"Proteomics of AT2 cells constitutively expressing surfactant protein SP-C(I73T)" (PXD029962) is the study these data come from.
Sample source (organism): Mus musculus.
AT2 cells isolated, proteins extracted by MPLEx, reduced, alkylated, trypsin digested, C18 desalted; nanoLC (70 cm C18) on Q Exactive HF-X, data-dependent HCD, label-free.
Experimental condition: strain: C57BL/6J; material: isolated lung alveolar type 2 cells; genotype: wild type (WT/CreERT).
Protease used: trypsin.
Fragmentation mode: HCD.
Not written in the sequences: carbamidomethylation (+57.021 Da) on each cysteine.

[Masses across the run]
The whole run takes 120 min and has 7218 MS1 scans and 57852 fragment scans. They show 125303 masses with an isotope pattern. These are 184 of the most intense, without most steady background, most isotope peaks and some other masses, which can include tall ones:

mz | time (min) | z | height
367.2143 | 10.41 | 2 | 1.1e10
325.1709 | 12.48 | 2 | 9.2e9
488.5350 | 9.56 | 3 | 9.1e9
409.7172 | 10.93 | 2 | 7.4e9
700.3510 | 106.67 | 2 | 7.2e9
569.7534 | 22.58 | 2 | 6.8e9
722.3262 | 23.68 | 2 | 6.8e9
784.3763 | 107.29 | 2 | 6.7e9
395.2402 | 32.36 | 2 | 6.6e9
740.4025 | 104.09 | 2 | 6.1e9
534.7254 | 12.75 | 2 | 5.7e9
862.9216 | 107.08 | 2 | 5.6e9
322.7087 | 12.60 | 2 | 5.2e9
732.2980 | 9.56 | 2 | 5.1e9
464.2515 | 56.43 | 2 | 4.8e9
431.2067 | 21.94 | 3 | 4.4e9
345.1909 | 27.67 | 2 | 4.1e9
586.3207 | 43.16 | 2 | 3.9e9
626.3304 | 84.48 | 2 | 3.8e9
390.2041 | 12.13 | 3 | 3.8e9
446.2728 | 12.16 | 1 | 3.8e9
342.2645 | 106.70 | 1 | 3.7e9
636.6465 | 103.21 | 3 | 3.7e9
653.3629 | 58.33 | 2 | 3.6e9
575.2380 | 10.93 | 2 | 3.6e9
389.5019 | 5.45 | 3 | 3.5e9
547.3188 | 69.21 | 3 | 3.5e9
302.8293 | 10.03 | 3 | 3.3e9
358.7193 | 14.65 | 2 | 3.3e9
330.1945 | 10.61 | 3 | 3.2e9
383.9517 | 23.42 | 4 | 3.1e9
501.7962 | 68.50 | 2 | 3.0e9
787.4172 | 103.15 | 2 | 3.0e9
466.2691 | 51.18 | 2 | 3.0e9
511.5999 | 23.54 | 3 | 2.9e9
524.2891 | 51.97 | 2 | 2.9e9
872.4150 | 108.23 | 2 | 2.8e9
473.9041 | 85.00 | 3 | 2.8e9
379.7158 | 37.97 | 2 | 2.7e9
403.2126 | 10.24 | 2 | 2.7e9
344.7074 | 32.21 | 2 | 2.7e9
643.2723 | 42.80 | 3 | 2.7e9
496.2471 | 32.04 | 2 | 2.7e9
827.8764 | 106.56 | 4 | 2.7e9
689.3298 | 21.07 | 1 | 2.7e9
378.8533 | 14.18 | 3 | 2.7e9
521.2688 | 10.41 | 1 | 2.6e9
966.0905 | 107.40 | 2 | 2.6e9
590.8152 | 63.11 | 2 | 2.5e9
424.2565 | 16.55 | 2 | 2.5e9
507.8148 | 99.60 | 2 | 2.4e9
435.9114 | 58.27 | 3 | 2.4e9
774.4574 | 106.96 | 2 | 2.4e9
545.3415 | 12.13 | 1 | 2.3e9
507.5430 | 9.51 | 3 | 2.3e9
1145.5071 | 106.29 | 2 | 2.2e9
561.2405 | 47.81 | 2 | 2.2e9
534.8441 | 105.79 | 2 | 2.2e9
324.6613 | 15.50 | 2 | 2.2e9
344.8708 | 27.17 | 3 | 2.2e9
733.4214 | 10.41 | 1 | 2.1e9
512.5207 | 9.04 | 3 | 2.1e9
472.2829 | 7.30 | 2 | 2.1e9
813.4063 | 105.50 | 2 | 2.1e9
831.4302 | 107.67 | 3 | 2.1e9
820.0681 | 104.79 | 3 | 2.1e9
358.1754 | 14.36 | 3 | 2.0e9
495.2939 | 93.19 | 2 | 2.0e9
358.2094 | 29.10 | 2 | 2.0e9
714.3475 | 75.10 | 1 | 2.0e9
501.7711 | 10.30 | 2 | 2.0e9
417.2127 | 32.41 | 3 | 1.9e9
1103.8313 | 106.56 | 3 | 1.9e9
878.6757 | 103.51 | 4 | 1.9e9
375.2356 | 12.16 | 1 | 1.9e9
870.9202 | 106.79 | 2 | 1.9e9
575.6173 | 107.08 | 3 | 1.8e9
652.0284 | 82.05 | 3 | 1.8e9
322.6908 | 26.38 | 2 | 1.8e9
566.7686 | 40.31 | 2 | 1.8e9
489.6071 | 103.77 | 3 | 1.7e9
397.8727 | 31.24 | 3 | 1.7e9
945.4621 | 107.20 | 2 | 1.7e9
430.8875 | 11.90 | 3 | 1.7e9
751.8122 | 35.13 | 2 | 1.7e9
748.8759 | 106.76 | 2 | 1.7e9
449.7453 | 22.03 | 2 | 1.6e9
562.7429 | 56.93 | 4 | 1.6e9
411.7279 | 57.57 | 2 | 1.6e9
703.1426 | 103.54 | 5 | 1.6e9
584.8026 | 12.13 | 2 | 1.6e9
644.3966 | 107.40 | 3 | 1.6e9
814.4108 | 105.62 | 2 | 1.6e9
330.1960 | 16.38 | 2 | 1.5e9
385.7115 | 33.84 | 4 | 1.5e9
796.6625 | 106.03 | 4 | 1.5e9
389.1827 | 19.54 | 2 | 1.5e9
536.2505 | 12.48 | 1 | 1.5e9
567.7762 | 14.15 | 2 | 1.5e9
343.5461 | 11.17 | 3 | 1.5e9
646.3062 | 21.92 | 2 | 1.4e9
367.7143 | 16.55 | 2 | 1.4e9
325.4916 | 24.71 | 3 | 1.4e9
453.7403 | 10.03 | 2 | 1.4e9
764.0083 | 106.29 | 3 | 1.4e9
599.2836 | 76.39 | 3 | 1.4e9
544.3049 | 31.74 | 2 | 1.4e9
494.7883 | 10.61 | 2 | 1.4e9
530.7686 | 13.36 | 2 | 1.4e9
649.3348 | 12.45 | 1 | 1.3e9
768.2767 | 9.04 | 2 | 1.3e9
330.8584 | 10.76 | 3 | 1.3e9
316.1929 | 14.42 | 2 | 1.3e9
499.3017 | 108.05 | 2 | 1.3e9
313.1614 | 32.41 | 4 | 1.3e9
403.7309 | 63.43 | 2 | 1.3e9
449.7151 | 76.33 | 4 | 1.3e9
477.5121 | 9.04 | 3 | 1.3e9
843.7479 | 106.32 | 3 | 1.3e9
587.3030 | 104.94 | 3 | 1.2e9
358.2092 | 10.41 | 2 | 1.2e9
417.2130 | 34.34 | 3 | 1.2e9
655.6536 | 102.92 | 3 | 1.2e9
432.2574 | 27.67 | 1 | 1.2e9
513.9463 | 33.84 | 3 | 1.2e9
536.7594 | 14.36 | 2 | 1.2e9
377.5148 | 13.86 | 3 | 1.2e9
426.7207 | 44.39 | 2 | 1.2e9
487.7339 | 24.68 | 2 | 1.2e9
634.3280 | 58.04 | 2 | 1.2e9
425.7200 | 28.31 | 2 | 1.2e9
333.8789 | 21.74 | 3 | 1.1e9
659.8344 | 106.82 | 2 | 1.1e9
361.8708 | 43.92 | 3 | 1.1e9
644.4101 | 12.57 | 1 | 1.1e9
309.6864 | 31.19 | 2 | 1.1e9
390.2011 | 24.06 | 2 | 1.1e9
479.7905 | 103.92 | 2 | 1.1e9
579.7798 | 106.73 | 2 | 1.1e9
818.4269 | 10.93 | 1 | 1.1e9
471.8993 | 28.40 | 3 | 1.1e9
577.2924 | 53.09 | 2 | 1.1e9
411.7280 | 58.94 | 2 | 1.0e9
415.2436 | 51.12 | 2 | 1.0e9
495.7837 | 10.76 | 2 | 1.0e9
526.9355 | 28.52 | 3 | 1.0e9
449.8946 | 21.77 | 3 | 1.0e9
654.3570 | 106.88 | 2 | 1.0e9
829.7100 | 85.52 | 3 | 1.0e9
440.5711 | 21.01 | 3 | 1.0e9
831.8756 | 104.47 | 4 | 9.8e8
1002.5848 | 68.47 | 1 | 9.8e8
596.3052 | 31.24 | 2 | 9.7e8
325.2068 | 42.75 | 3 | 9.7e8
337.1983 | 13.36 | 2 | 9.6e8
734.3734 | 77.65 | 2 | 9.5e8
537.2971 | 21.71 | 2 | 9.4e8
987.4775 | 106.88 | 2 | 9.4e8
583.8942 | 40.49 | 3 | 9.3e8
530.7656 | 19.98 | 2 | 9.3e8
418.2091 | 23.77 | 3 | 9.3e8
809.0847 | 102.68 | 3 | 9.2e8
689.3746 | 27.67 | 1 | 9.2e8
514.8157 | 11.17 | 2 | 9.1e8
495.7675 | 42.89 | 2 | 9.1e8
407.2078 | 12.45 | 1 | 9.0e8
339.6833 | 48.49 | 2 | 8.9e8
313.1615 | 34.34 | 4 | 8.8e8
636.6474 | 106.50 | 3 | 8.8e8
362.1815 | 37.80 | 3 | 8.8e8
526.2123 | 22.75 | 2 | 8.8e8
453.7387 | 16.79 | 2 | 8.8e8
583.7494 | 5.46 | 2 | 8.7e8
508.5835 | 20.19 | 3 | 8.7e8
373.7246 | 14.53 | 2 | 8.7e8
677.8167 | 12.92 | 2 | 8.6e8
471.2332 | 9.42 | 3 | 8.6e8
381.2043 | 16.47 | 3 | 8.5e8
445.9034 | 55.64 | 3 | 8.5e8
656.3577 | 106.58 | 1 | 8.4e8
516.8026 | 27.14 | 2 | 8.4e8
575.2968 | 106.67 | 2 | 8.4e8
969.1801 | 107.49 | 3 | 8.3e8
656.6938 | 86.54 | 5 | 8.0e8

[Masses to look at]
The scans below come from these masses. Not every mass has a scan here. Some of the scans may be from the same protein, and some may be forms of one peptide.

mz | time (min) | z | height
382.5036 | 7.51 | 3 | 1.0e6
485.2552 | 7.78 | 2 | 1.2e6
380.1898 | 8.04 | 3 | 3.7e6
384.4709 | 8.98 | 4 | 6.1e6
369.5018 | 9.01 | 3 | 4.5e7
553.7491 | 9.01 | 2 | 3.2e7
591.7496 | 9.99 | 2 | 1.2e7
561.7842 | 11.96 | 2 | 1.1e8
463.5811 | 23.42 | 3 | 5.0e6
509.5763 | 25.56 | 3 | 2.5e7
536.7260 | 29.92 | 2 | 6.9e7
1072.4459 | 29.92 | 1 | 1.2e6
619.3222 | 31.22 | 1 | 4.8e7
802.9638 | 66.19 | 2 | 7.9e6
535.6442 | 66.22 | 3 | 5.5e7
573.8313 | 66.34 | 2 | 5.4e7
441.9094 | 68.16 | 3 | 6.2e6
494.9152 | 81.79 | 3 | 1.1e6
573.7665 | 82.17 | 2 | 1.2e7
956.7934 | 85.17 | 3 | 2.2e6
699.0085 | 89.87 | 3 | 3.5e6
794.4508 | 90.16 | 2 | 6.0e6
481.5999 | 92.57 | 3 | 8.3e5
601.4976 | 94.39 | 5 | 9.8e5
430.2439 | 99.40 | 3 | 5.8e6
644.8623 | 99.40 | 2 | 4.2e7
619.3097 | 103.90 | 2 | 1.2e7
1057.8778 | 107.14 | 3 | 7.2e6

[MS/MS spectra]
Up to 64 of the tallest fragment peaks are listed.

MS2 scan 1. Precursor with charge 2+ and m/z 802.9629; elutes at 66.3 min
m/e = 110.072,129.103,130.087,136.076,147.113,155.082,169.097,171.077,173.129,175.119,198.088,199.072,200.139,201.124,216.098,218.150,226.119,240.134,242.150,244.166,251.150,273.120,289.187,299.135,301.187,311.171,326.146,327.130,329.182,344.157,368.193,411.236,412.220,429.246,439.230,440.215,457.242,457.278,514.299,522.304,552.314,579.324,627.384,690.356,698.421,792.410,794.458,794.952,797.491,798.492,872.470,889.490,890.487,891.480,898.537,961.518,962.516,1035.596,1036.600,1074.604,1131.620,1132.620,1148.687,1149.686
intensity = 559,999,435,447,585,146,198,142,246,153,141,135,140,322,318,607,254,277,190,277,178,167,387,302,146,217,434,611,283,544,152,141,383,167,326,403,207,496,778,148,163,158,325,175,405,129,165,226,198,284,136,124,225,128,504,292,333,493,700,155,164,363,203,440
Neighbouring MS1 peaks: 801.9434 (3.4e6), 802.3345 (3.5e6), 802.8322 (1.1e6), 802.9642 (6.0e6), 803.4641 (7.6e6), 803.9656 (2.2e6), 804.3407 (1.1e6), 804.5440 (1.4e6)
Leading candidate: QSGAIIHTVALGPAAAK
Posterior probability: 99%
Alternatives: none found
Protein: Calcium-activated chloride channel regulator 1 (Clca1, Q9D7Z6)
Labelled peaks: 110.072 imm H, 129.103 y(1)-H2O, 130.087 y(1)-NH3, 147.113 y(1), 155.082 int. GP, 169.097 int. PA, 198.088 b(2)-H2O, 199.072 b(2)-NH3, 200.139 y(2)-H2O, 201.124 y(2)-NH3, 216.098 b(2), 218.150 y(2), 226.119 int. GPA, 240.134 int. PAA, 242.150 int. GAI, 251.150 int. IH, 273.120 b(3), 289.187 y(3), 311.171 int. PAAA, 326.146 b(4)-H2O, 327.130 b(4)-NH3, 329.182 int. SGAI, 344.157 b(4), 429.246 a(5), 439.230 b(5)-H2O, 440.215 b(5)-NH3, 457.242 b(5), 457.278 y(5), 514.299 y(6), 552.314 b(6)-H2O, 627.384 y(7), 690.356 b(7)-NH3, 698.421 y(8), 797.491 y(9), 889.490 b(9)-H2O, 898.537 y(10), 961.518 b(10)-NH3, 962.516 b(10)-NH3 13C, 1035.596 y(11), 1074.604 b(11)-NH3, 1131.620 b(12)-NH3, 1148.687 y(12)

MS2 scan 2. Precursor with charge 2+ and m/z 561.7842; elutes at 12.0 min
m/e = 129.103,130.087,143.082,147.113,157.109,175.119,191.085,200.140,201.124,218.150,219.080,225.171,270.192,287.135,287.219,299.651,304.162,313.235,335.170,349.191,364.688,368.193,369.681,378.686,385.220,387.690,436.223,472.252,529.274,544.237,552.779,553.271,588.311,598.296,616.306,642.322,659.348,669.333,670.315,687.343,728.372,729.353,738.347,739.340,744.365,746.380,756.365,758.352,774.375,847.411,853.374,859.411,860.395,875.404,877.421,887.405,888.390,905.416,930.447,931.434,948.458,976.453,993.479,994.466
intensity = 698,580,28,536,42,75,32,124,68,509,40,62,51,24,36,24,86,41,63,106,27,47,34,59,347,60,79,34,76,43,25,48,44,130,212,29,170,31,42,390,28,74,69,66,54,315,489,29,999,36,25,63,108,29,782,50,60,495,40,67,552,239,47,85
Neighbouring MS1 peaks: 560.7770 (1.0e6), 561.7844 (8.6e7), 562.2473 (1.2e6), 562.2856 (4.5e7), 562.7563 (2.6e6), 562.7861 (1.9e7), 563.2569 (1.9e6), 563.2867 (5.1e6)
Leading candidate: RLDSGSASMAK
Posterior probability: 99%
Alternatives: none found
Protein: Long-chain specific acyl-CoA dehydrogenase, mitochondrial (Acadl, P51174)
Labelled peaks: 129.103 y(1)-H2O, 130.087 y(1)-NH3, 147.113 y(1), 191.085 int. SM-CO, 200.140 y(2)-H2O, 201.124 y(2)-NH3, 218.150 y(2), 219.080 int. SM, 270.192 b(2), 299.651 b(6)-H2O(2+), 335.170 b(7)-H2O(2+), 349.191 y(3), 368.193 b(3)-NH3, 369.681 y(8)(2+), 378.686 b(8)-H2O(2+), 385.220 b(3), 387.690 b(8)(2+), 436.223 y(4), 472.252 b(4), 529.274 b(5), 552.779 prec-H2O(2+), 553.271 prec-NH3(2+), 588.311 a(6), 598.296 b(6)-H2O, 616.306 b(6), 659.348 a(7), 669.333 b(7)-H2O, 670.315 b(7)-NH3, 687.343 b(7), 738.347 y(8), 746.380 a(8), 756.365 b(8)-H2O, 774.375 b(8), 853.374 y(9), 877.421 a(9), 887.405 b(9)-H2O, 888.390 b(9)-NH3, 905.416 b(9), 948.458 a(10), 976.453 b(10)

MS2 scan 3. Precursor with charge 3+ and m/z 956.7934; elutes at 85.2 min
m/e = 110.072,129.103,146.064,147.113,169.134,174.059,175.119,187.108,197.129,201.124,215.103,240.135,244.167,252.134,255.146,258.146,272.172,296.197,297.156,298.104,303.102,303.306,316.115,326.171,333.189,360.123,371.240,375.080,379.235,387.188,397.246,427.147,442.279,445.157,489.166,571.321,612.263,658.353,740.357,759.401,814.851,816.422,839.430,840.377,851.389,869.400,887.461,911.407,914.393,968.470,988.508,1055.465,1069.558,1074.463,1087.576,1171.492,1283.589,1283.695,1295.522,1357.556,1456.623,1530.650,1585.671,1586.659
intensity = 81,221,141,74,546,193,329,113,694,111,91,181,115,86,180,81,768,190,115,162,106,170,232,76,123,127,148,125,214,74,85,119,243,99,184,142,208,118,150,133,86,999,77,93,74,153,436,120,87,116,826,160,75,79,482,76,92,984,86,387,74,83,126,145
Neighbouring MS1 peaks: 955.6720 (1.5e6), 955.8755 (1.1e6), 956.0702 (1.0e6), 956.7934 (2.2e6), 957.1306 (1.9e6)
Leading candidate: [Acetyl]-MEGEEKPAQEADVEPVVTAGTSEAVPR
Posterior probability: 99%
Alternatives: none found
Protein: TraB domain-containing protein (Trabd, Q99JY4)
Labelled peaks: 146.064 a(1), 169.134 int. PV-CO, 174.059 b(1), 175.119 y(1), 187.108 int. DV-CO, 197.129 int. PV, 201.124 int. VT, 215.103 int. DV, 240.135 int. EK-H2O, 255.146 y(2)-NH3, 258.146 int. EK, 272.172 y(2), 296.197 int. PVV, 297.156 int. PAQ, 298.104 int. EGE-H2O, 303.102 b(2), 316.115 int. EGE, 326.171 int. VEP, 360.123 b(3), 371.240 y(3), 387.188 int. EEK, 397.246 int. PVVT, 442.279 y(4), 445.157 int. EGEE, 489.166 b(4), 571.321 y(5), 612.263 int. PAQEAD, 658.353 y(6), 759.401 y(7), 816.422 y(8), 887.461 y(9), 914.393 b(8), 988.508 y(10), 1069.558 y(11)-H2O, 1087.576 y(11), 1171.492 b(10), 1283.695 y(13), 1357.556 b(12), 1456.623 b(13), 1585.671 b(14)

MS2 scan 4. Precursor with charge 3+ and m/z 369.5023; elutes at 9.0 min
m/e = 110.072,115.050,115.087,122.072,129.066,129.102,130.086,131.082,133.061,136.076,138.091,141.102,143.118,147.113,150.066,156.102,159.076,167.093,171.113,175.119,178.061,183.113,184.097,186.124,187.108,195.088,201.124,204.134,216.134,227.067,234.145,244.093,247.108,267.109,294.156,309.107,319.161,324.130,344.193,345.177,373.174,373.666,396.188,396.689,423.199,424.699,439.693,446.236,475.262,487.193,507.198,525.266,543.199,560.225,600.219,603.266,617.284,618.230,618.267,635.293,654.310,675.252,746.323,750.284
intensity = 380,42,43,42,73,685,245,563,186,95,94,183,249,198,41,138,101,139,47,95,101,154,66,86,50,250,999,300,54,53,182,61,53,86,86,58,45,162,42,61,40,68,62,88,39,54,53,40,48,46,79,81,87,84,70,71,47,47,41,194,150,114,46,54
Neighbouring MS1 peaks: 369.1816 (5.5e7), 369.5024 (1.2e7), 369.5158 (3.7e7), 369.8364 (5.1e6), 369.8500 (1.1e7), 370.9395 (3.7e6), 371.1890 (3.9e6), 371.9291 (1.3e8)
Leading candidate: DLDQCRDGK
Posterior probability: 99%
Alternatives: none found
Protein: Protein S100-A10 (S100a10, P08207)
Labelled peaks: 129.102 y(1)-H2O, 130.086 y(1)-NH3, 147.113 y(1), 186.124 y(2)-H2O, 187.108 y(2)-NH3, 201.124 a(2), 204.134 y(2), 319.161 y(3), 373.174 y(6)-H2O(2+), 373.666 y(6)-NH3(2+), 439.693 y(7)(2+), 475.262 y(4), 560.225 int. DQCR, 617.284 y(5)-H2O, 618.267 y(5)-NH3, 635.293 y(5), 746.323 y(6)-NH3

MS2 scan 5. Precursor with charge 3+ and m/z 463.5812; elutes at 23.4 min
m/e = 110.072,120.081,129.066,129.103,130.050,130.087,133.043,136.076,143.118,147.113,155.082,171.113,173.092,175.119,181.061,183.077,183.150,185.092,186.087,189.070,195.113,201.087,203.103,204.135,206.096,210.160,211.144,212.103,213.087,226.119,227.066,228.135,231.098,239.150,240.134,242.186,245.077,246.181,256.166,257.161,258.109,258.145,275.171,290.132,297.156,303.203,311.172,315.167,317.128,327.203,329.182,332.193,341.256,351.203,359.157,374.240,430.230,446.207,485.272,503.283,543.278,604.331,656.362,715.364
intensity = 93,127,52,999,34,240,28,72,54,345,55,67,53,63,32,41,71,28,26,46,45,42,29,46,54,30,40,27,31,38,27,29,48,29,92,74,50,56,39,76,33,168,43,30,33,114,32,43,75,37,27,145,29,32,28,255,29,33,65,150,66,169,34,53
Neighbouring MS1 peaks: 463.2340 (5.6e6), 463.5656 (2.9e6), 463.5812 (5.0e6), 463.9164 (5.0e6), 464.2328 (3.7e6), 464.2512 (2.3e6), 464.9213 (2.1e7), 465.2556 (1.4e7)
Leading candidate: IKVAEDETEAGVK
Posterior probability: 99%
Alternatives: none found
Protein: Amino acid transporter heavy chain SLC3A2 (Slc3a2, P10852)
Labelled peaks: 129.103 y(1)-H2O, 130.087 y(1)-NH3, 147.113 y(1), 228.135 int. AGV, 242.186 b(2), 246.181 y(2), 258.109 int. EAG, 303.203 y(3), 341.256 b(3), 359.157 int. TEAG, 374.240 y(4), 485.272 y(5)-H2O, 503.283 y(5), 604.331 y(6), 656.362 b(6), 715.364 y(7)-H2O

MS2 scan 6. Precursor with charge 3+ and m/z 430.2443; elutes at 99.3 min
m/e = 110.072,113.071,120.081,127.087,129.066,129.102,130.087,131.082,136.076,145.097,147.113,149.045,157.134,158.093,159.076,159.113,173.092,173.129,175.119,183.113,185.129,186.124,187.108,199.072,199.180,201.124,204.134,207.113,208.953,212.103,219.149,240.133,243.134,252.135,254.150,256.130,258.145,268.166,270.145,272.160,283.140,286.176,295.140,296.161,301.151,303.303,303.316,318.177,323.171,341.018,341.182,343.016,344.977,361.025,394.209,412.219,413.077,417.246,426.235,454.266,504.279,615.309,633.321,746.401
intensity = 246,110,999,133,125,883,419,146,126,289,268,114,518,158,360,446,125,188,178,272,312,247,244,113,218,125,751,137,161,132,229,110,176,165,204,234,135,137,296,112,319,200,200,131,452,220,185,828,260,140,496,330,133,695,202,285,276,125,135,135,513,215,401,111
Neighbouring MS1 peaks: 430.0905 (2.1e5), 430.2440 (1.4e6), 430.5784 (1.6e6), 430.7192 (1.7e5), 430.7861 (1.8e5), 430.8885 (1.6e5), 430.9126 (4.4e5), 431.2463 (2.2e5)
Leading candidate: ASVTALIESVNGK
Posterior probability: 99%
Alternatives: none found
Protein: Calcium-activated chloride channel regulator 1 (Clca1, Q9D7Z6)
Labelled peaks: 129.102 y(1)-H2O, 130.087 y(1)-NH3, 131.082 a(2), 147.113 y(1), 159.076 b(2), 186.124 y(2)-H2O, 187.108 y(2)-NH3, 204.134 y(2), 240.133 b(3)-H2O, 254.150 int. VTA-H2O, 258.145 b(3), 268.166 int. TAL-H2O, 272.160 int. VTA, 286.176 int. TAL, 301.151 y(3)-NH3, 318.177 y(3), 341.182 b(4)-H2O, 412.219 b(5)-H2O, 417.246 y(4), 504.279 y(5), 615.309 y(6)-H2O, 633.321 y(6), 746.401 y(7)

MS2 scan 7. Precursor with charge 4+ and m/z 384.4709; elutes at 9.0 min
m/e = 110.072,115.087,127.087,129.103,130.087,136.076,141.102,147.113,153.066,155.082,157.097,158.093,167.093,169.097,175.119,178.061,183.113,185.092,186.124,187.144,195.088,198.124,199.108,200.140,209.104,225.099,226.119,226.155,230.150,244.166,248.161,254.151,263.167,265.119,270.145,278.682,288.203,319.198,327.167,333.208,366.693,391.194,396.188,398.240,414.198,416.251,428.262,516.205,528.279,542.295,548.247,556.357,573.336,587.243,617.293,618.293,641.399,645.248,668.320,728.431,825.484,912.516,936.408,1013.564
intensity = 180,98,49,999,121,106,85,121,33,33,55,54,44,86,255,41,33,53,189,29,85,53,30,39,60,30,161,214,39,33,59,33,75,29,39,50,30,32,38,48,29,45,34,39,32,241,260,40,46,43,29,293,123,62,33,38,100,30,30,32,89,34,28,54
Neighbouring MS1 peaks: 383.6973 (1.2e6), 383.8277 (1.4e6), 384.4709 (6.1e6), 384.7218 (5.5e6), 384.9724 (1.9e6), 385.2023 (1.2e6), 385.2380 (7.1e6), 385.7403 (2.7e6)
Leading candidate: APKPQTSPSPKPATK
Posterior probability: 99%
Alternatives: none found
Protein: Adenylyl cyclase-associated protein 1 (Cap1, P40124)
Labelled peaks: 129.103 y(1)-H2O, 130.087 y(1)-NH3, 141.102 a(2), 147.113 y(1), 169.097 b(2), 230.150 y(2)-H2O, 248.161 y(2), 270.145 int. PAT, 319.198 y(3), 327.167 int. PQT, 398.240 y(4)-H2O, 414.198 int. PQTS, 416.251 y(4), 641.399 y(6), 728.431 y(7), 825.484 y(8), 912.516 y(9), 1013.564 y(10)

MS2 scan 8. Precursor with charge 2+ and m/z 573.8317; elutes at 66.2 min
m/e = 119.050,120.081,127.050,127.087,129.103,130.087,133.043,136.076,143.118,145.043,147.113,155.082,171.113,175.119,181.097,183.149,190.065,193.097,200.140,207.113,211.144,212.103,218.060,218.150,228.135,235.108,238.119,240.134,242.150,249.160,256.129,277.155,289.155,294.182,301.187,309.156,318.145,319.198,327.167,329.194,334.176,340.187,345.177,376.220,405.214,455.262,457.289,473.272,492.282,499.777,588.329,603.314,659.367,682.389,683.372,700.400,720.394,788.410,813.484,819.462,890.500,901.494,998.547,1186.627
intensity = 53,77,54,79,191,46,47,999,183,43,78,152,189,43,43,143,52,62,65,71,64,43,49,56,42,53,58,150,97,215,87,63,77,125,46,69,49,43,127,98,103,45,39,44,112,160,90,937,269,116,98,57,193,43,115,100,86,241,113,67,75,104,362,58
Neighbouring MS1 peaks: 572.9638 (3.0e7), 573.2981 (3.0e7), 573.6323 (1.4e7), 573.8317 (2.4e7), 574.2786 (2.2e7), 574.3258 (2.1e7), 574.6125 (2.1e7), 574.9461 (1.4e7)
Leading candidate: VAYLQVPGTAK
Posterior probability: 99%
Alternatives: none found
Protein: Calcium-activated chloride channel regulator 1 (Clca1, Q9D7Z6)
Labelled peaks: 127.087 int. PG-CO, 129.103 y(1)-H2O, 130.087 y(1)-NH3, 136.076 imm Y, 143.118 a(2), 147.113 y(1), 155.082 int. PG, 171.113 b(2), 200.140 y(2)-H2O, 207.113 int. AY-CO, 218.150 y(2), 228.135 y(5)-H2O(2+), 235.108 int. AY, 238.119 int. PGT-H2O, 242.150 int. LQ, 249.160 int. YL-CO, 256.129 int. PGT, 277.155 int. YL, 301.187 y(3)-H2O, 319.198 y(3), 327.167 int. PGTA, 334.176 b(3), 376.220 y(4), 405.214 int. YLQ, 455.262 y(5)-H2O, 473.272 y(5), 682.389 y(7)-H2O, 683.372 y(7)-NH3, 700.400 y(7), 813.484 y(8)

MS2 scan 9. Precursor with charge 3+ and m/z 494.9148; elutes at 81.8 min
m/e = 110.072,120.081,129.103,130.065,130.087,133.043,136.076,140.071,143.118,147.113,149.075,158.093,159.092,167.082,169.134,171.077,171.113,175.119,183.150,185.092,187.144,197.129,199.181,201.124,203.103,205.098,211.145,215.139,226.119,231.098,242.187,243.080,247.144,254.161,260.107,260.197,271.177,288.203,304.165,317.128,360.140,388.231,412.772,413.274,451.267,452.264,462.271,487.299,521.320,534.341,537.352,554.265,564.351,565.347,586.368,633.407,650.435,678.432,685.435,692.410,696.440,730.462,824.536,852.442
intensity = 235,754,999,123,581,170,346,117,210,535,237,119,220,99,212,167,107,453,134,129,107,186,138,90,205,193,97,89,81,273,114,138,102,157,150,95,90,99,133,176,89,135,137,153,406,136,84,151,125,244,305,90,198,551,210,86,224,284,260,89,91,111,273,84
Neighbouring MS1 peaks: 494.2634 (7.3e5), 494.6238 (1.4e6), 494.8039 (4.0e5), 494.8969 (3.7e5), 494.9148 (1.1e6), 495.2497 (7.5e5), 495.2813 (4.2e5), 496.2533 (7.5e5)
Leading candidate: GTTEEICQIYLR
Posterior probability: 90%
Alternatives: none found
Protein: Eukaryotic translation initiation factor 3 subunit C (Eif3c, Q8R1B4)
Labelled peaks: 133.043 imm C(cam), 136.076 imm Y, 158.093 y(1)-NH3, 175.119 y(1), 271.177 y(2)-NH3, 288.203 y(2), 451.267 y(3), 564.351 y(4), 692.410 y(5), 852.442 y(6)
Likely co-fragmented peptide: FGVVVVGVGR/2 at m/z 494.80, with 205.098 b(2), 304.165 b(3), 388.231 y(4), 487.299 y(5), 586.368 y(6), 685.435 y(7)

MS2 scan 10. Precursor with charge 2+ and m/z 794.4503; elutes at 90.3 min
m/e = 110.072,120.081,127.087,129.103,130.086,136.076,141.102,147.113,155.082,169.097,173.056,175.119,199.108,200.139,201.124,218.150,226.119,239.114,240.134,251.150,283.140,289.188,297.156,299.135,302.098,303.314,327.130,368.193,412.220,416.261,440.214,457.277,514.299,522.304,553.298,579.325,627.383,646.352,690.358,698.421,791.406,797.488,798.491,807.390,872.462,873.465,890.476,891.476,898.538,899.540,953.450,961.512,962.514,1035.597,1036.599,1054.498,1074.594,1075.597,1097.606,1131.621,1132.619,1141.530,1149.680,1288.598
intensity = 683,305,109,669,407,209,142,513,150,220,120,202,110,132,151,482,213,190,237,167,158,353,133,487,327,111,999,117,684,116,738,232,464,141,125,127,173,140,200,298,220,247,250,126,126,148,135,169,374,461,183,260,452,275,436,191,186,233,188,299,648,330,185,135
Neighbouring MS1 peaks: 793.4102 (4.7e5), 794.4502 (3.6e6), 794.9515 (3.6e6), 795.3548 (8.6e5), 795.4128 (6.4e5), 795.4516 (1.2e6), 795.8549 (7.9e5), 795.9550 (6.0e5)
Against scan 1, this peptide measures about 17.03 Da lighter. Shared peaks include scan 1's y(3), y(5), y(6), y(7), y(8), y(9), y(10) and y(11). Moved by the same mass: that scan's b(4) to 327.130, b(5) to 440.214.
Leading candidate: [Gln->pyro-Glu]-QSGAIIHTVALGPAAAK
Posterior probability: 99%
Alternatives: none found
Protein: Calcium-activated chloride channel regulator 1 (Clca1, Q9D7Z6)
Labelled peaks: 110.072 imm H, 127.087 int. GP-CO, 129.103 y(1)-H2O, 130.086 y(1)-NH3, 141.102 int. PA-CO, 147.113 y(1), 155.082 int. GP, 169.097 int. PA, 200.139 y(2)-H2O, 201.124 y(2)-NH3, 218.150 y(2), 226.119 int. GPA, 239.114 int. HT, 240.134 int. PAA, 251.150 int. IH, 289.188 y(3), 297.156 int. GPAA, 299.135 a(4), 327.130 b(4), 412.220 a(5), 440.214 b(5), 457.277 y(5), 514.299 y(6), 553.298 b(6), 627.383 y(7), 690.358 b(7), 698.421 y(8), 791.406 b(8), 797.488 y(9), 798.491 y(9) 13C, 872.462 b(9)-H2O, 890.476 b(9), 898.538 y(10), 961.512 b(10), 1035.597 y(11), 1074.594 b(11), 1075.597 b(11) 13C, 1131.621 b(12)

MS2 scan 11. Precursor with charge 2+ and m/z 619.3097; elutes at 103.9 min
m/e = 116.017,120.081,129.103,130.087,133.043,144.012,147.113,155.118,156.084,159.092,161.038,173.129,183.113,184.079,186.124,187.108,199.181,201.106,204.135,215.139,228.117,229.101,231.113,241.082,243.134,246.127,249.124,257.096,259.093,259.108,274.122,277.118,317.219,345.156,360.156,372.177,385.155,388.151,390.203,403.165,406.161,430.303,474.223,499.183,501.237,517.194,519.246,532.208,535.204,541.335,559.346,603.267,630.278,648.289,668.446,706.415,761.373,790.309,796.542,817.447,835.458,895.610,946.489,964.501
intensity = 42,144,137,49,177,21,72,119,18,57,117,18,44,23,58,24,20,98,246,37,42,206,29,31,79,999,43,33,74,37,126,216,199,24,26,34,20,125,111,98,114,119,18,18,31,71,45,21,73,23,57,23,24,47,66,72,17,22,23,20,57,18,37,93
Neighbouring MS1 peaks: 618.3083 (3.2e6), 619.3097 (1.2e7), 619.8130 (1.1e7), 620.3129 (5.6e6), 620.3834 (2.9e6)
Leading candidate: CLEEFELLGK
Posterior probability: 99%
Alternatives: none found
Protein: Eukaryotic translation initiation factor 3 subunit C (Eif3c, Q8R1B4)
Labelled peaks: 120.081 imm F, 129.103 y(1)-H2O, 130.087 y(1)-NH3, 133.043 a(1), 147.113 y(1), 186.124 y(2)-H2O, 187.108 y(2)-NH3, 204.135 y(2), 215.139 int. LE-CO, 241.082 int. EE-H2O, 243.134 int. LE, 246.127 a(2), 249.124 int. EF-CO, 259.093 int. EE, 259.108 int. EF-H2O, 274.122 b(2), 277.118 int. EF, 317.219 y(3), 372.177 int. LEE, 385.155 b(3)-H2O, 388.151 int. EEF-H2O, 390.203 int. FEL, 403.165 b(3), 406.161 int. EEF, 430.303 y(4), 519.246 int. LEEF, 532.208 b(4), 535.204 int. EEFE, 541.335 y(5)-H2O, 559.346 y(5), 706.415 y(6), 790.309 b(6)-H2O, 817.447 y(7)-H2O, 835.458 y(7), 946.489 y(8)-H2O, 964.501 y(8)

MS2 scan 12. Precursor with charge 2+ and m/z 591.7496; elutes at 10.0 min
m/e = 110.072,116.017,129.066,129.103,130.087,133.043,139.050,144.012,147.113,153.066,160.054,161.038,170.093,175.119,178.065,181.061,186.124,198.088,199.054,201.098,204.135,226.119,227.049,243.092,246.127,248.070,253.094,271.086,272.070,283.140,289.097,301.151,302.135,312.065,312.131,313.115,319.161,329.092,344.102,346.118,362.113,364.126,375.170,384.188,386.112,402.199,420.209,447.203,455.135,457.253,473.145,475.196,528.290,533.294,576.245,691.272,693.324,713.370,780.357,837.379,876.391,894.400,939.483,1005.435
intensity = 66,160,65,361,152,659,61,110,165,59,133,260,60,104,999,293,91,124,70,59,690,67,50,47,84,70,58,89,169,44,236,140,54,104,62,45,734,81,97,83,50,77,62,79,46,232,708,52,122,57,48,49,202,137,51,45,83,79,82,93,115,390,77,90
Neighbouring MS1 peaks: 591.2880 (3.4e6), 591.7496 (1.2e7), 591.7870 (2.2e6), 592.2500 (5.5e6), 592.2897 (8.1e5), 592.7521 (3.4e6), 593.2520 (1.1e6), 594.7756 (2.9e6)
Leading candidate: CQGGSCITN[Deamidated]GK
Posterior probability: 99%
Alternatives: none found
Protein: Calcium-activated chloride channel regulator 1 (Clca1, Q9D7Z6)
Labelled peaks: 129.103 y(1)-H2O, 130.087 y(1)-NH3, 133.043 a(1), 147.113 y(1), 186.124 y(2)-H2O, 204.135 y(2), 248.070 int. SC, 271.086 b(2)-H2O, 272.070 b(2)-NH3, 289.097 b(2), 301.151 y(3)-H2O, 302.135 y(3)-NH3, 319.161 y(3), 329.092 b(3)-NH3, 346.118 b(3), 362.113 int. GGSC, 375.170 int. CIT, 386.112 b(4)-NH3, 402.199 y(4)-H2O, 420.209 y(4), 473.145 b(5)-NH3, 533.294 y(5), 693.324 y(6), 780.357 y(7), 837.379 y(8), 876.391 y(9)-H2O, 894.400 y(9), 1005.435 y(10)-NH3

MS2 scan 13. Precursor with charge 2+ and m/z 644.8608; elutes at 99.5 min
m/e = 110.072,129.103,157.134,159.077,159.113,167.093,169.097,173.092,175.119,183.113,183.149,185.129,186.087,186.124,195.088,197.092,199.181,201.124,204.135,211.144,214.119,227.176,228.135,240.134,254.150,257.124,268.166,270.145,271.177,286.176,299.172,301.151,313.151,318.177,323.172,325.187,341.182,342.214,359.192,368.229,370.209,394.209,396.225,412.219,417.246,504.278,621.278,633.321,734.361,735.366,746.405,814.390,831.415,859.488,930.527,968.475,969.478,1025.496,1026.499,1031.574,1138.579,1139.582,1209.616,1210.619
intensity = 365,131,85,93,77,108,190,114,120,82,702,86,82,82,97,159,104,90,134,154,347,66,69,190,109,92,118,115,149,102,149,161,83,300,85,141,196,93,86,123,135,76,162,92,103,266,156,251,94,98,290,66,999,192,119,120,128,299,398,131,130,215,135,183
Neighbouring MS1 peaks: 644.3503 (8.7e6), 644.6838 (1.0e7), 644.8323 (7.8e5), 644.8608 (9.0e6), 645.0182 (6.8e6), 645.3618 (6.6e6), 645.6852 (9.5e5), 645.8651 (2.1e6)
Same neutral mass as scan 6, in a different charge state and at about the same time. The peaks in common include that scan's b(2), y(2), y(3), y(4), y(5), y(6) and y(7).
Leading candidate: ASVTALIESVNGK
Posterior probability: 99%
Alternatives: none found
Protein: Calcium-activated chloride channel regulator 1 (Clca1, Q9D7Z6)
Labelled peaks: 129.103 y(1)-H2O, 159.077 b(2), 186.124 y(2)-H2O, 204.135 y(2), 240.134 b(3)-H2O, 268.166 int. TAL-H2O, 286.176 int. TAL, 301.151 y(3)-NH3, 318.177 y(3), 341.182 b(4)-H2O, 359.192 b(4), 412.219 b(5)-H2O, 417.246 y(4), 504.278 y(5), 633.321 y(6), 746.405 y(7), 859.488 y(8), 930.527 y(9), 1031.574 y(10)

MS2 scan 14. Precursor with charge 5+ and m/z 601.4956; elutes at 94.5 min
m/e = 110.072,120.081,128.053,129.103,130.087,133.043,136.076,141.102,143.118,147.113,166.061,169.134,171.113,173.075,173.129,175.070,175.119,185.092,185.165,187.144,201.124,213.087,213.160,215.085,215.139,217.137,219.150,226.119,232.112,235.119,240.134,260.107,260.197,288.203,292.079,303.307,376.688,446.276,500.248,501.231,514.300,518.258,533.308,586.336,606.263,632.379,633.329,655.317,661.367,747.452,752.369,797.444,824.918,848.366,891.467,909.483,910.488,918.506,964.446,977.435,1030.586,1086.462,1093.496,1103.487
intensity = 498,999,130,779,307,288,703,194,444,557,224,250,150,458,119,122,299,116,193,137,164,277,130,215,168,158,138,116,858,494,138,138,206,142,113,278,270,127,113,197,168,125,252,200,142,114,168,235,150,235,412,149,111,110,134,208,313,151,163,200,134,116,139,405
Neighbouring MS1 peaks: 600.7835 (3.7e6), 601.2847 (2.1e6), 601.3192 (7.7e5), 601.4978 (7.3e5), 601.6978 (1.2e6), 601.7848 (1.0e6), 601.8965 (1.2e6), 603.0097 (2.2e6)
Leading candidate: CVIDRVTGLYKDNCVFVPDPHQNEK
Posterior probability: 90%
Alternatives: none found
Protein: Calcium-activated chloride channel regulator 1 (Clca1, Q9D7Z6)
Labelled peaks: 110.072 imm H, 120.081 imm F, 129.103 y(1)-H2O, 130.087 y(1)-NH3, 133.043 a(1), 136.076 imm Y, 147.113 y(1), 232.112 a(2), 260.107 b(2), 376.688 y(6)(2+), 500.248 y(4)-H2O, 501.231 y(4)-NH3, 518.258 y(4), 606.263 int. PHQNE, 655.317 y(5), 752.369 y(6), 964.446 y(8)

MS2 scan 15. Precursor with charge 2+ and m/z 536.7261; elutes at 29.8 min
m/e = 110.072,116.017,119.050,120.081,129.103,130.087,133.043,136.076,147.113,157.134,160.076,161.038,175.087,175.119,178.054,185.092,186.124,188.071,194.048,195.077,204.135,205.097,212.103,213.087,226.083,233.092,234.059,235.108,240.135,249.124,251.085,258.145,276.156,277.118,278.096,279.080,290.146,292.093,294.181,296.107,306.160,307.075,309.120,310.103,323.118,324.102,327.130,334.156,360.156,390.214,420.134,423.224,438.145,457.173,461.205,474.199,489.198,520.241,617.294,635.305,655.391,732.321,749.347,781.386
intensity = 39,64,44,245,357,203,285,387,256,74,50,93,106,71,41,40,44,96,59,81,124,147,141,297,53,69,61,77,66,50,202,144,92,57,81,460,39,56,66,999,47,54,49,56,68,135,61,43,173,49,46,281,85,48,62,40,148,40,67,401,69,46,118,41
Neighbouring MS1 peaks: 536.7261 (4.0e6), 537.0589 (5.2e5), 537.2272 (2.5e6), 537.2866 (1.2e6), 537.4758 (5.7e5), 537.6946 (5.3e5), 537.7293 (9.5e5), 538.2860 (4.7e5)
Leading candidate: CYNPDFEK
Posterior probability: 99%
Alternatives: none found
Protein: Glutathione S-transferase Mu 1 (Gstm1, P10649)
Labelled peaks: 120.081 imm F, 129.103 y(1)-H2O, 130.087 y(1)-NH3, 133.043 a(1), 136.076 imm Y, 147.113 y(1), 185.092 int. PD-CO, 212.103 int. NP, 213.087 int. PD, 249.124 int. FE-CO, 258.145 y(2)-H2O, 276.156 y(2), 277.118 int. FE, 296.107 a(2), 324.102 b(2), 327.130 int. NPD, 360.156 int. PDF, 420.134 b(3)-H2O, 423.224 y(3), 438.145 b(3), 474.199 int. NPDF, 489.198 int. PDFE, 520.241 y(4)-H2O, 617.294 y(5)-H2O, 635.305 y(5), 732.321 y(6)-NH3, 749.347 y(6)

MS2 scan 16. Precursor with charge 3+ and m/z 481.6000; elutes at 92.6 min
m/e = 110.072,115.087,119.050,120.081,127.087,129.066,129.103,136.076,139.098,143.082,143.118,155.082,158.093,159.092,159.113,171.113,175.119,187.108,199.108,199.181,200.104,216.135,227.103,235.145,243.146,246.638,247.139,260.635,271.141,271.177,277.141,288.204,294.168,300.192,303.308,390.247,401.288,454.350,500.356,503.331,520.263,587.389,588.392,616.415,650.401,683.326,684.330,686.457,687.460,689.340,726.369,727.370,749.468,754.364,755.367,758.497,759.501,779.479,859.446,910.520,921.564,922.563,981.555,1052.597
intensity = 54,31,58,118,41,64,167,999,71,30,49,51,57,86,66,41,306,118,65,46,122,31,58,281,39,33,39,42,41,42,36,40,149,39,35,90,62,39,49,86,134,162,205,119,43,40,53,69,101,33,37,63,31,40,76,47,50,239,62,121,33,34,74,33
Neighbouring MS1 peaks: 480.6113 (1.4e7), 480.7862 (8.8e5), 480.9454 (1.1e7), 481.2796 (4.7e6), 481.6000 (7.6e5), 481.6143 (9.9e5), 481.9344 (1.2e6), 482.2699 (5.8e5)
Leading candidate: YVGAAAMYLISKR
Posterior probability: 99%
Alternatives: none found
Protein: Prostaglandin E synthase 2 (Ptges2, Q8BWM0)
Labelled peaks: 115.087 int. AA-CO, 129.066 int. GA, 136.076 imm Y, 143.082 int. AA, 158.093 y(1)-NH3, 175.119 y(1), 200.104 int. GAA, 216.135 int. SK, 235.145 a(2), 271.141 int. GAAA, 390.247 y(3), 503.331 y(4), 616.415 y(5), 779.479 y(6), 910.520 y(7), 981.555 y(8), 1052.597 y(9)
Likely co-fragmented peptide: RHPEYAVSVLLR/3 at m/z 480.61, with 288.204 y(2), 294.168 b(2), 401.288 y(3), 500.356 y(4), 520.263 b(4), 587.389 y(5), 683.326 b(5), 686.457 y(6), 754.364 b(6)

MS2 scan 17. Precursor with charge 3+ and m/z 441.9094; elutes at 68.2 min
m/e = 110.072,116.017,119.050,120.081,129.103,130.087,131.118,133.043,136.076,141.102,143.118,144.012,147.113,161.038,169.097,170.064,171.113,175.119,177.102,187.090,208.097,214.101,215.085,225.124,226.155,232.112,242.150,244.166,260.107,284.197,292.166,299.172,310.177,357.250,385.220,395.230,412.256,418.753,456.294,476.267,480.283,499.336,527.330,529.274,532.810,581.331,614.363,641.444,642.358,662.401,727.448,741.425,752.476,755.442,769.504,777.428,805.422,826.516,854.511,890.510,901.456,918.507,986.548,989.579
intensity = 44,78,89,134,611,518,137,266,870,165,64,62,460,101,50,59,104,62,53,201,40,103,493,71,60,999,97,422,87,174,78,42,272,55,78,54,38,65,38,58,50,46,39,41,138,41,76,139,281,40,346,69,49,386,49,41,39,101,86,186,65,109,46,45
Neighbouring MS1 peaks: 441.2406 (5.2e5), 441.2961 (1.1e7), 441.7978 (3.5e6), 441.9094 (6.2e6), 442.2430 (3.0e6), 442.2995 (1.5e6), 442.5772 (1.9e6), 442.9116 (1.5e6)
Leading candidate: CVIDRVTGLYK
Posterior probability: 99%
Alternatives: none found
Protein: Calcium-activated chloride channel regulator 1 (Clca1, Q9D7Z6)
Labelled peaks: 129.103 y(1)-H2O, 130.087 y(1)-NH3, 133.043 a(1), 136.076 imm Y, 147.113 y(1), 232.112 a(2), 260.107 b(2), 292.166 y(2)-H2O, 310.177 y(2), 385.220 int. IDR, 418.753 y(7)(2+), 476.267 y(8)(2+), 480.283 y(4), 532.810 y(9)(2+), 581.331 y(5), 901.456 b(8)

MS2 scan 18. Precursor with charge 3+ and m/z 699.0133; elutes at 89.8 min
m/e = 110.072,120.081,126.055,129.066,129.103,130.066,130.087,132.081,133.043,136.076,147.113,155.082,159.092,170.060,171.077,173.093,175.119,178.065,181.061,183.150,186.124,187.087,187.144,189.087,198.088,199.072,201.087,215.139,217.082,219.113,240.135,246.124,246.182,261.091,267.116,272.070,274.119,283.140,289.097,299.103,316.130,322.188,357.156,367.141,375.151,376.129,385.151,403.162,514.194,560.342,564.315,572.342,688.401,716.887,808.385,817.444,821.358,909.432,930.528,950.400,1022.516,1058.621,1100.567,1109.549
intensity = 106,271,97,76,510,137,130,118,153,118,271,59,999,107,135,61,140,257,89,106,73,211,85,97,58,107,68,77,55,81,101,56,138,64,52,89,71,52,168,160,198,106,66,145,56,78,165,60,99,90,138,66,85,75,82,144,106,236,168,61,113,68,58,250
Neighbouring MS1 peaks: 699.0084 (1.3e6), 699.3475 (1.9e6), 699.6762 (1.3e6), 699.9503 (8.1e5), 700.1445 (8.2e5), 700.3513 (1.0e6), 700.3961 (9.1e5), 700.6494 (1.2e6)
Leading candidate: ESWEMSSAEKLEQSNIVK
Posterior probability: 90%
Alternatives: none found
Protein: Peptidyl-prolyl cis-trans isomerase FKBP4 (Fkbp4, P30416)
Labelled peaks: 129.103 y(1)-H2O, 130.087 y(1)-NH3, 147.113 y(1), 159.092 imm W, 189.087 a(2), 199.072 b(2)-H2O, 217.082 b(2), 246.182 y(2), 375.151 int. SSAE, 385.151 b(3)-H2O, 403.162 b(3), 514.194 b(4)-H2O, 560.342 y(5), 688.401 y(6), 716.887 y(13)(2+), 817.444 y(7), 930.528 y(8), 1058.621 y(9)
Likely co-fragmented peptide: CQSLTEDLEFR/2 at m/z 699.32, with 175.119 y(1), 289.097 b(2), 322.188 y(2), 376.129 b(3), 564.315 y(4), 808.385 y(6), 909.432 y(7), 1022.516 y(8), 1109.549 y(9)

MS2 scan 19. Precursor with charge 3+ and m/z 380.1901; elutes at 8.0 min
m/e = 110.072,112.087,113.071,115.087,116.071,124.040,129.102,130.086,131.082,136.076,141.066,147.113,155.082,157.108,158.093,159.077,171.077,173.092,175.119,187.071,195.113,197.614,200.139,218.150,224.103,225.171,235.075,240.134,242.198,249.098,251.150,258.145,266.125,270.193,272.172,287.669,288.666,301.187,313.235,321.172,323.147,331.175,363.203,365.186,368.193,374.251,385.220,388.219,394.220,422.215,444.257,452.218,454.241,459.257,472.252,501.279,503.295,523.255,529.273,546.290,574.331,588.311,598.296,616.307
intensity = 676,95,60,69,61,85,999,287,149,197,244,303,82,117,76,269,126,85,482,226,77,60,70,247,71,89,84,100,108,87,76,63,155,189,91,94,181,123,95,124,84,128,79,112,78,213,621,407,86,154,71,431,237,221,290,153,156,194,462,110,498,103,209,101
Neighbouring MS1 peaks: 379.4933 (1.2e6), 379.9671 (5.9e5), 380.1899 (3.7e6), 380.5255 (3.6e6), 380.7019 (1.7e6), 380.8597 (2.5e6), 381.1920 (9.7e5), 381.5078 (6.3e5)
Against scan 2, the neutral mass is about 15.99 Da heavier. Shared peaks include scan 2's b(2), b(3), b(4), b(5), b(6), y(1) and y(2). Moved by the same mass: scan 2's y(3) to 365.186, y(4) to 452.218.
Leading candidate: RLDSGSASM[Oxidation]AK
Posterior probability: 99%
Alternatives: none found
Protein: Long-chain specific acyl-CoA dehydrogenase, mitochondrial (Acadl, P51174)
Labelled peaks: 112.087 imm R-NH3, 129.102 y(1)-H2O, 130.086 y(1)-NH3, 147.113 y(1), 200.139 y(2)-H2O, 218.150 y(2), 242.198 a(2), 270.193 b(2), 301.187 y(3)-CH4SO, 365.186 y(3), 368.193 b(3)-NH3, 385.220 b(3), 388.219 y(4)-CH4SO, 444.257 a(4), 452.218 y(4), 454.241 b(4)-H2O, 459.257 y(5)-CH4SO, 472.252 b(4), 501.279 a(5), 523.255 y(5), 529.273 b(5), 546.290 y(6)-CH4SO, 588.311 a(6), 598.296 b(6)-H2O, 616.307 b(6)

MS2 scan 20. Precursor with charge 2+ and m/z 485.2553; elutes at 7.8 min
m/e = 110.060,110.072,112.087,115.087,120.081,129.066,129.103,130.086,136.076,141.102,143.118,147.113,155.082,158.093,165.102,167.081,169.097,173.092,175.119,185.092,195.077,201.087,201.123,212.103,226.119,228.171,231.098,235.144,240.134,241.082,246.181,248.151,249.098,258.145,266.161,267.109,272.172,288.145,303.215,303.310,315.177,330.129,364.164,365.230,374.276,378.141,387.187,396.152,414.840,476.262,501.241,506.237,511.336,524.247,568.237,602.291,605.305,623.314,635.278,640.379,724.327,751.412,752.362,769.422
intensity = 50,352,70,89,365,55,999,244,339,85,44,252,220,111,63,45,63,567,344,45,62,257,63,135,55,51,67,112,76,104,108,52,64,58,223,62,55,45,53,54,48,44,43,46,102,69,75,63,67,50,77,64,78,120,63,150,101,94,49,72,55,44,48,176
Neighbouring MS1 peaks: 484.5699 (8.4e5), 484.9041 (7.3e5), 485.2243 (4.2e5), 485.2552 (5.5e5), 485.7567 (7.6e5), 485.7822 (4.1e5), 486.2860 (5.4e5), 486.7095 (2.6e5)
Leading candidate: AEEEHKVK
Posterior probability: 99%
Alternatives: none found
Protein: Peptidyl-prolyl cis-trans isomerase FKBP4 (Fkbp4, P30416)
Labelled peaks: 110.072 imm H, 129.103 y(1)-H2O, 130.086 y(1)-NH3, 147.113 y(1), 173.092 a(2), 201.087 b(2), 228.171 y(2)-H2O, 246.181 y(2), 330.129 b(3), 365.230 int. HKV, 374.276 y(3), 378.141 int. EEH-H2O, 396.152 int. EEH, 511.336 y(4), 524.247 int. EEHK, 640.379 y(5), 724.327 b(6), 751.412 y(6)-H2O, 769.422 y(6)

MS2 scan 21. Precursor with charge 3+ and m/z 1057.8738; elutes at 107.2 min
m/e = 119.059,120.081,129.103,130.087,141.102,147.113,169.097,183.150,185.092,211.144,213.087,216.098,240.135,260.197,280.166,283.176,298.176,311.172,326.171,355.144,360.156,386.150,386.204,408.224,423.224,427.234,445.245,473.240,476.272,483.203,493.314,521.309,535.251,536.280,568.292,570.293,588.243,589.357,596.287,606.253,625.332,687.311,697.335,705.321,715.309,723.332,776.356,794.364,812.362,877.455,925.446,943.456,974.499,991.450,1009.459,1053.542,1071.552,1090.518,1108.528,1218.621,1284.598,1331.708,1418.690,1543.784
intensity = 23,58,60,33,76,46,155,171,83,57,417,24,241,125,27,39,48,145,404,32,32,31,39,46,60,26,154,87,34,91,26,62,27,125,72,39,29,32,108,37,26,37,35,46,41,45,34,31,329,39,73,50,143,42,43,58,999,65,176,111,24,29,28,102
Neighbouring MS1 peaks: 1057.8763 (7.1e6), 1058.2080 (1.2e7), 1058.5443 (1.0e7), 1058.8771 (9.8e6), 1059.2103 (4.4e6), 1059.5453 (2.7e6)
Leading candidate: TSSGGSFVATNVPAAAPIPDLFPPCQITDLK
Posterior probability: 99%
Alternatives: none found
Protein: Calcium-activated chloride channel regulator 1 (Clca1, Q9D7Z6)
Labelled peaks: 120.081 imm F, 129.103 y(1)-H2O, 130.087 y(1)-NH3, 141.102 int. PA-CO, 147.113 y(1), 169.097 int. PA, 183.150 int. PI-CO, 185.092 int. PD-CO, 211.144 int. PI, 213.087 int. PD, 216.098 int. TN, 240.135 int. PAA, 260.197 y(2), 311.172 int. NVP, 326.171 int. IPD, 355.144 int. PPC, 386.150 int. PCQ, 386.204 int. VATN, 408.224 int. PAAAP, 423.224 int. PIPD, 473.240 int. PDLF, 476.272 y(4), 483.203 int. PPCQ, 521.309 int. PAAAPI, 536.280 y(9)(2+), 570.293 int. PDLFP, 589.357 y(5), 596.287 int. PPCQI, 606.253 b(7)-H2O, 697.335 int. PPCQIT, 705.321 b(8)-H2O, 715.309 int. PCQITD, 723.332 b(8), 776.356 b(9)-H2O, 794.364 b(9), 974.499 y(8), 991.450 b(11)-H2O, 1009.459 b(11), 1053.542 y(9)-H2O, 1071.552 y(9), 1090.518 b(12)-H2O, 1108.528 b(12), 1218.621 y(10), 1331.708 y(11), 1418.690 b(16), 1543.784 y(13)

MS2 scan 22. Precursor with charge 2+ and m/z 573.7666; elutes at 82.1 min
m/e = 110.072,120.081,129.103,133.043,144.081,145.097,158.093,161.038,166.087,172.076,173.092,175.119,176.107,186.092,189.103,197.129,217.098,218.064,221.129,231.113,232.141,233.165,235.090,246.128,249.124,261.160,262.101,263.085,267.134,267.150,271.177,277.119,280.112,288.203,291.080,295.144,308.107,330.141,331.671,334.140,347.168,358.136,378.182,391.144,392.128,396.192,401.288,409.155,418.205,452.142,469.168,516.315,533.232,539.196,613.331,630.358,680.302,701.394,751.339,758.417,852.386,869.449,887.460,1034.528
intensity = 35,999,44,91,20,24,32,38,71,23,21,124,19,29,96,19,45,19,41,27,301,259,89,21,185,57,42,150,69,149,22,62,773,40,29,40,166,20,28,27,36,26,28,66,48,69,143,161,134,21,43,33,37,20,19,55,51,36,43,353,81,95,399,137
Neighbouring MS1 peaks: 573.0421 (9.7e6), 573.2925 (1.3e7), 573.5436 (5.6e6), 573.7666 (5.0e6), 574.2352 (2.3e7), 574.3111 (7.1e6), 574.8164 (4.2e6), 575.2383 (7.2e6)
Leading candidate: FFTAFDAN[Deamidated]GR
Posterior probability: 99%
Alternatives: none found
Protein: Calcium-activated chloride channel regulator 1 (Clca1, Q9D7Z6)
Labelled peaks: 120.081 imm F, 158.093 y(1)-NH3, 175.119 y(1), 232.141 y(2), 267.150 a(2), 295.144 b(2), 330.141 y(3)-NH3, 334.140 int. AFD, 347.168 y(3), 378.182 b(3)-H2O, 396.192 b(3), 418.205 y(4), 533.232 y(5), 680.302 y(6), 751.339 y(7), 852.386 y(8)

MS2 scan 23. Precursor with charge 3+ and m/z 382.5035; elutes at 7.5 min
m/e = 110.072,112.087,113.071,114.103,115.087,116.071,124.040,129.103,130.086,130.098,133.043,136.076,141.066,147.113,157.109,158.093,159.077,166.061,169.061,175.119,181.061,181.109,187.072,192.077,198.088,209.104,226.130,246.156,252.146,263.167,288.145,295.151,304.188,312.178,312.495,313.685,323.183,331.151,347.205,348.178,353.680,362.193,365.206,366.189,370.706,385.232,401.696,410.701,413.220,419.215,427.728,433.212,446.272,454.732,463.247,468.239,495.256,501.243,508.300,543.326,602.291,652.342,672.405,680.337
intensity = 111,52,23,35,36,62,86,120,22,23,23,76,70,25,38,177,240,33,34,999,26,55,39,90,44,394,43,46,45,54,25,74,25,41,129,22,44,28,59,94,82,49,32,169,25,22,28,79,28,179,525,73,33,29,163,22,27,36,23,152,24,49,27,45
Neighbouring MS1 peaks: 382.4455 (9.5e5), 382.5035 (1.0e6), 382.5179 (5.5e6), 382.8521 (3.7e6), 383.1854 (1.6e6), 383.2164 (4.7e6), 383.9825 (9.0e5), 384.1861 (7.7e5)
Leading candidate: CCGGGEPRPR
Posterior probability: 85%
Alternatives: other, probability 15%
Protein: Probable phospholipid-transporting ATPase IIA (Atp9a, O70228)
Labelled peaks: 112.087 imm R-NH3, 133.043 a(1), 157.109 y(1)-H2O, 158.093 y(1)-NH3, 175.119 y(1), 263.167 y(4)(2+), 413.220 y(8)(2+), 508.300 y(4)-NH3

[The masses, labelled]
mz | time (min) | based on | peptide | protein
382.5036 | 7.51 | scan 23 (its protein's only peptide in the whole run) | CCGGGEPRPR | Atp9a (rests on one peptide)
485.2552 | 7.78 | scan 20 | AEEEHKVK | Fkbp4
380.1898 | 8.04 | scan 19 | RLDSGSASM[Oxidation]AK | Acadl
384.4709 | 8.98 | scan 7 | APKPQTSPSPKPATK | Cap1
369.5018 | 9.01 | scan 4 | DLDQCRDGK | S100a10
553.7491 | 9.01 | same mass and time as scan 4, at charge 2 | DLDQCRDGK | S100a10
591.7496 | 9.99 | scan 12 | CQGGSCITN[Deamidated]GK | Clca1
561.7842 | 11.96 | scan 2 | RLDSGSASMAK | Acadl
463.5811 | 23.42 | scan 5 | IKVAEDETEAGVK | Slc3a2
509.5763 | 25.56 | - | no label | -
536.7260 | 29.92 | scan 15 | CYNPDFEK | Gstm1
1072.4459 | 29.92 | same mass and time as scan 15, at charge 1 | CYNPDFEK | Gstm1
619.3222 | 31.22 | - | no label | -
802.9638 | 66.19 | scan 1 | QSGAIIHTVALGPAAAK | Clca1
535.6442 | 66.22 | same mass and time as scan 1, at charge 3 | QSGAIIHTVALGPAAAK | Clca1
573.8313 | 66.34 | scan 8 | VAYLQVPGTAK | Clca1
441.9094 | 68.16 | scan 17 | CVIDRVTGLYK | Clca1
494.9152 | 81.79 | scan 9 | GTTEEICQIYLR | Eif3c
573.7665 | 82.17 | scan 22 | FFTAFDAN[Deamidated]GR | Clca1
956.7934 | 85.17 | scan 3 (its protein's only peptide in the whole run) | [Acetyl]-MEGEEKPAQEADVEPVVTAGTSEAVPR | Trabd (rests on one peptide)
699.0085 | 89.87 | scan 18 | ESWEMSSAEKLEQSNIVK | Fkbp4
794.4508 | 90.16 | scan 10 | [Gln->pyro-Glu]-QSGAIIHTVALGPAAAK | Clca1
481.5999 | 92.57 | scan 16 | YVGAAAMYLISKR | Ptges2
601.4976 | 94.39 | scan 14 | CVIDRVTGLYKDNCVFVPDPHQNEK | Clca1
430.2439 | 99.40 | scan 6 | ASVTALIESVNGK | Clca1
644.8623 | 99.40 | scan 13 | ASVTALIESVNGK | Clca1
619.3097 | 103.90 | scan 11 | CLEEFELLGK | Eif3c
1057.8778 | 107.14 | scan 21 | TSSGGSFVATNVPAAAPIPDLFPPCQITDLK | Clca1

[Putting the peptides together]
- Scans 1, 6, 8, 10, 12, 13, 14, 17, 21 and 22: 8 peptides of Calcium-activated chloride channel regulator 1 (Clca1, Q9D7Z6). These scans cover residues 200-235, 428-444, 551-561, 625-637, 662-671 and 730-760 of its 913 residues.
- Scans 9 and 11: 2 peptides of Eukaryotic translation initiation factor 3 subunit C (Eif3c, Q8R1B4). These scans cover residues 79-88 and 492-503 of its 911 residues.
- Scans 18 and 20: 2 peptides of Peptidyl-prolyl cis-trans isomerase FKBP4 (Fkbp4, P30416). These scans cover residues 257-274 and 419-426 of its 458 residues.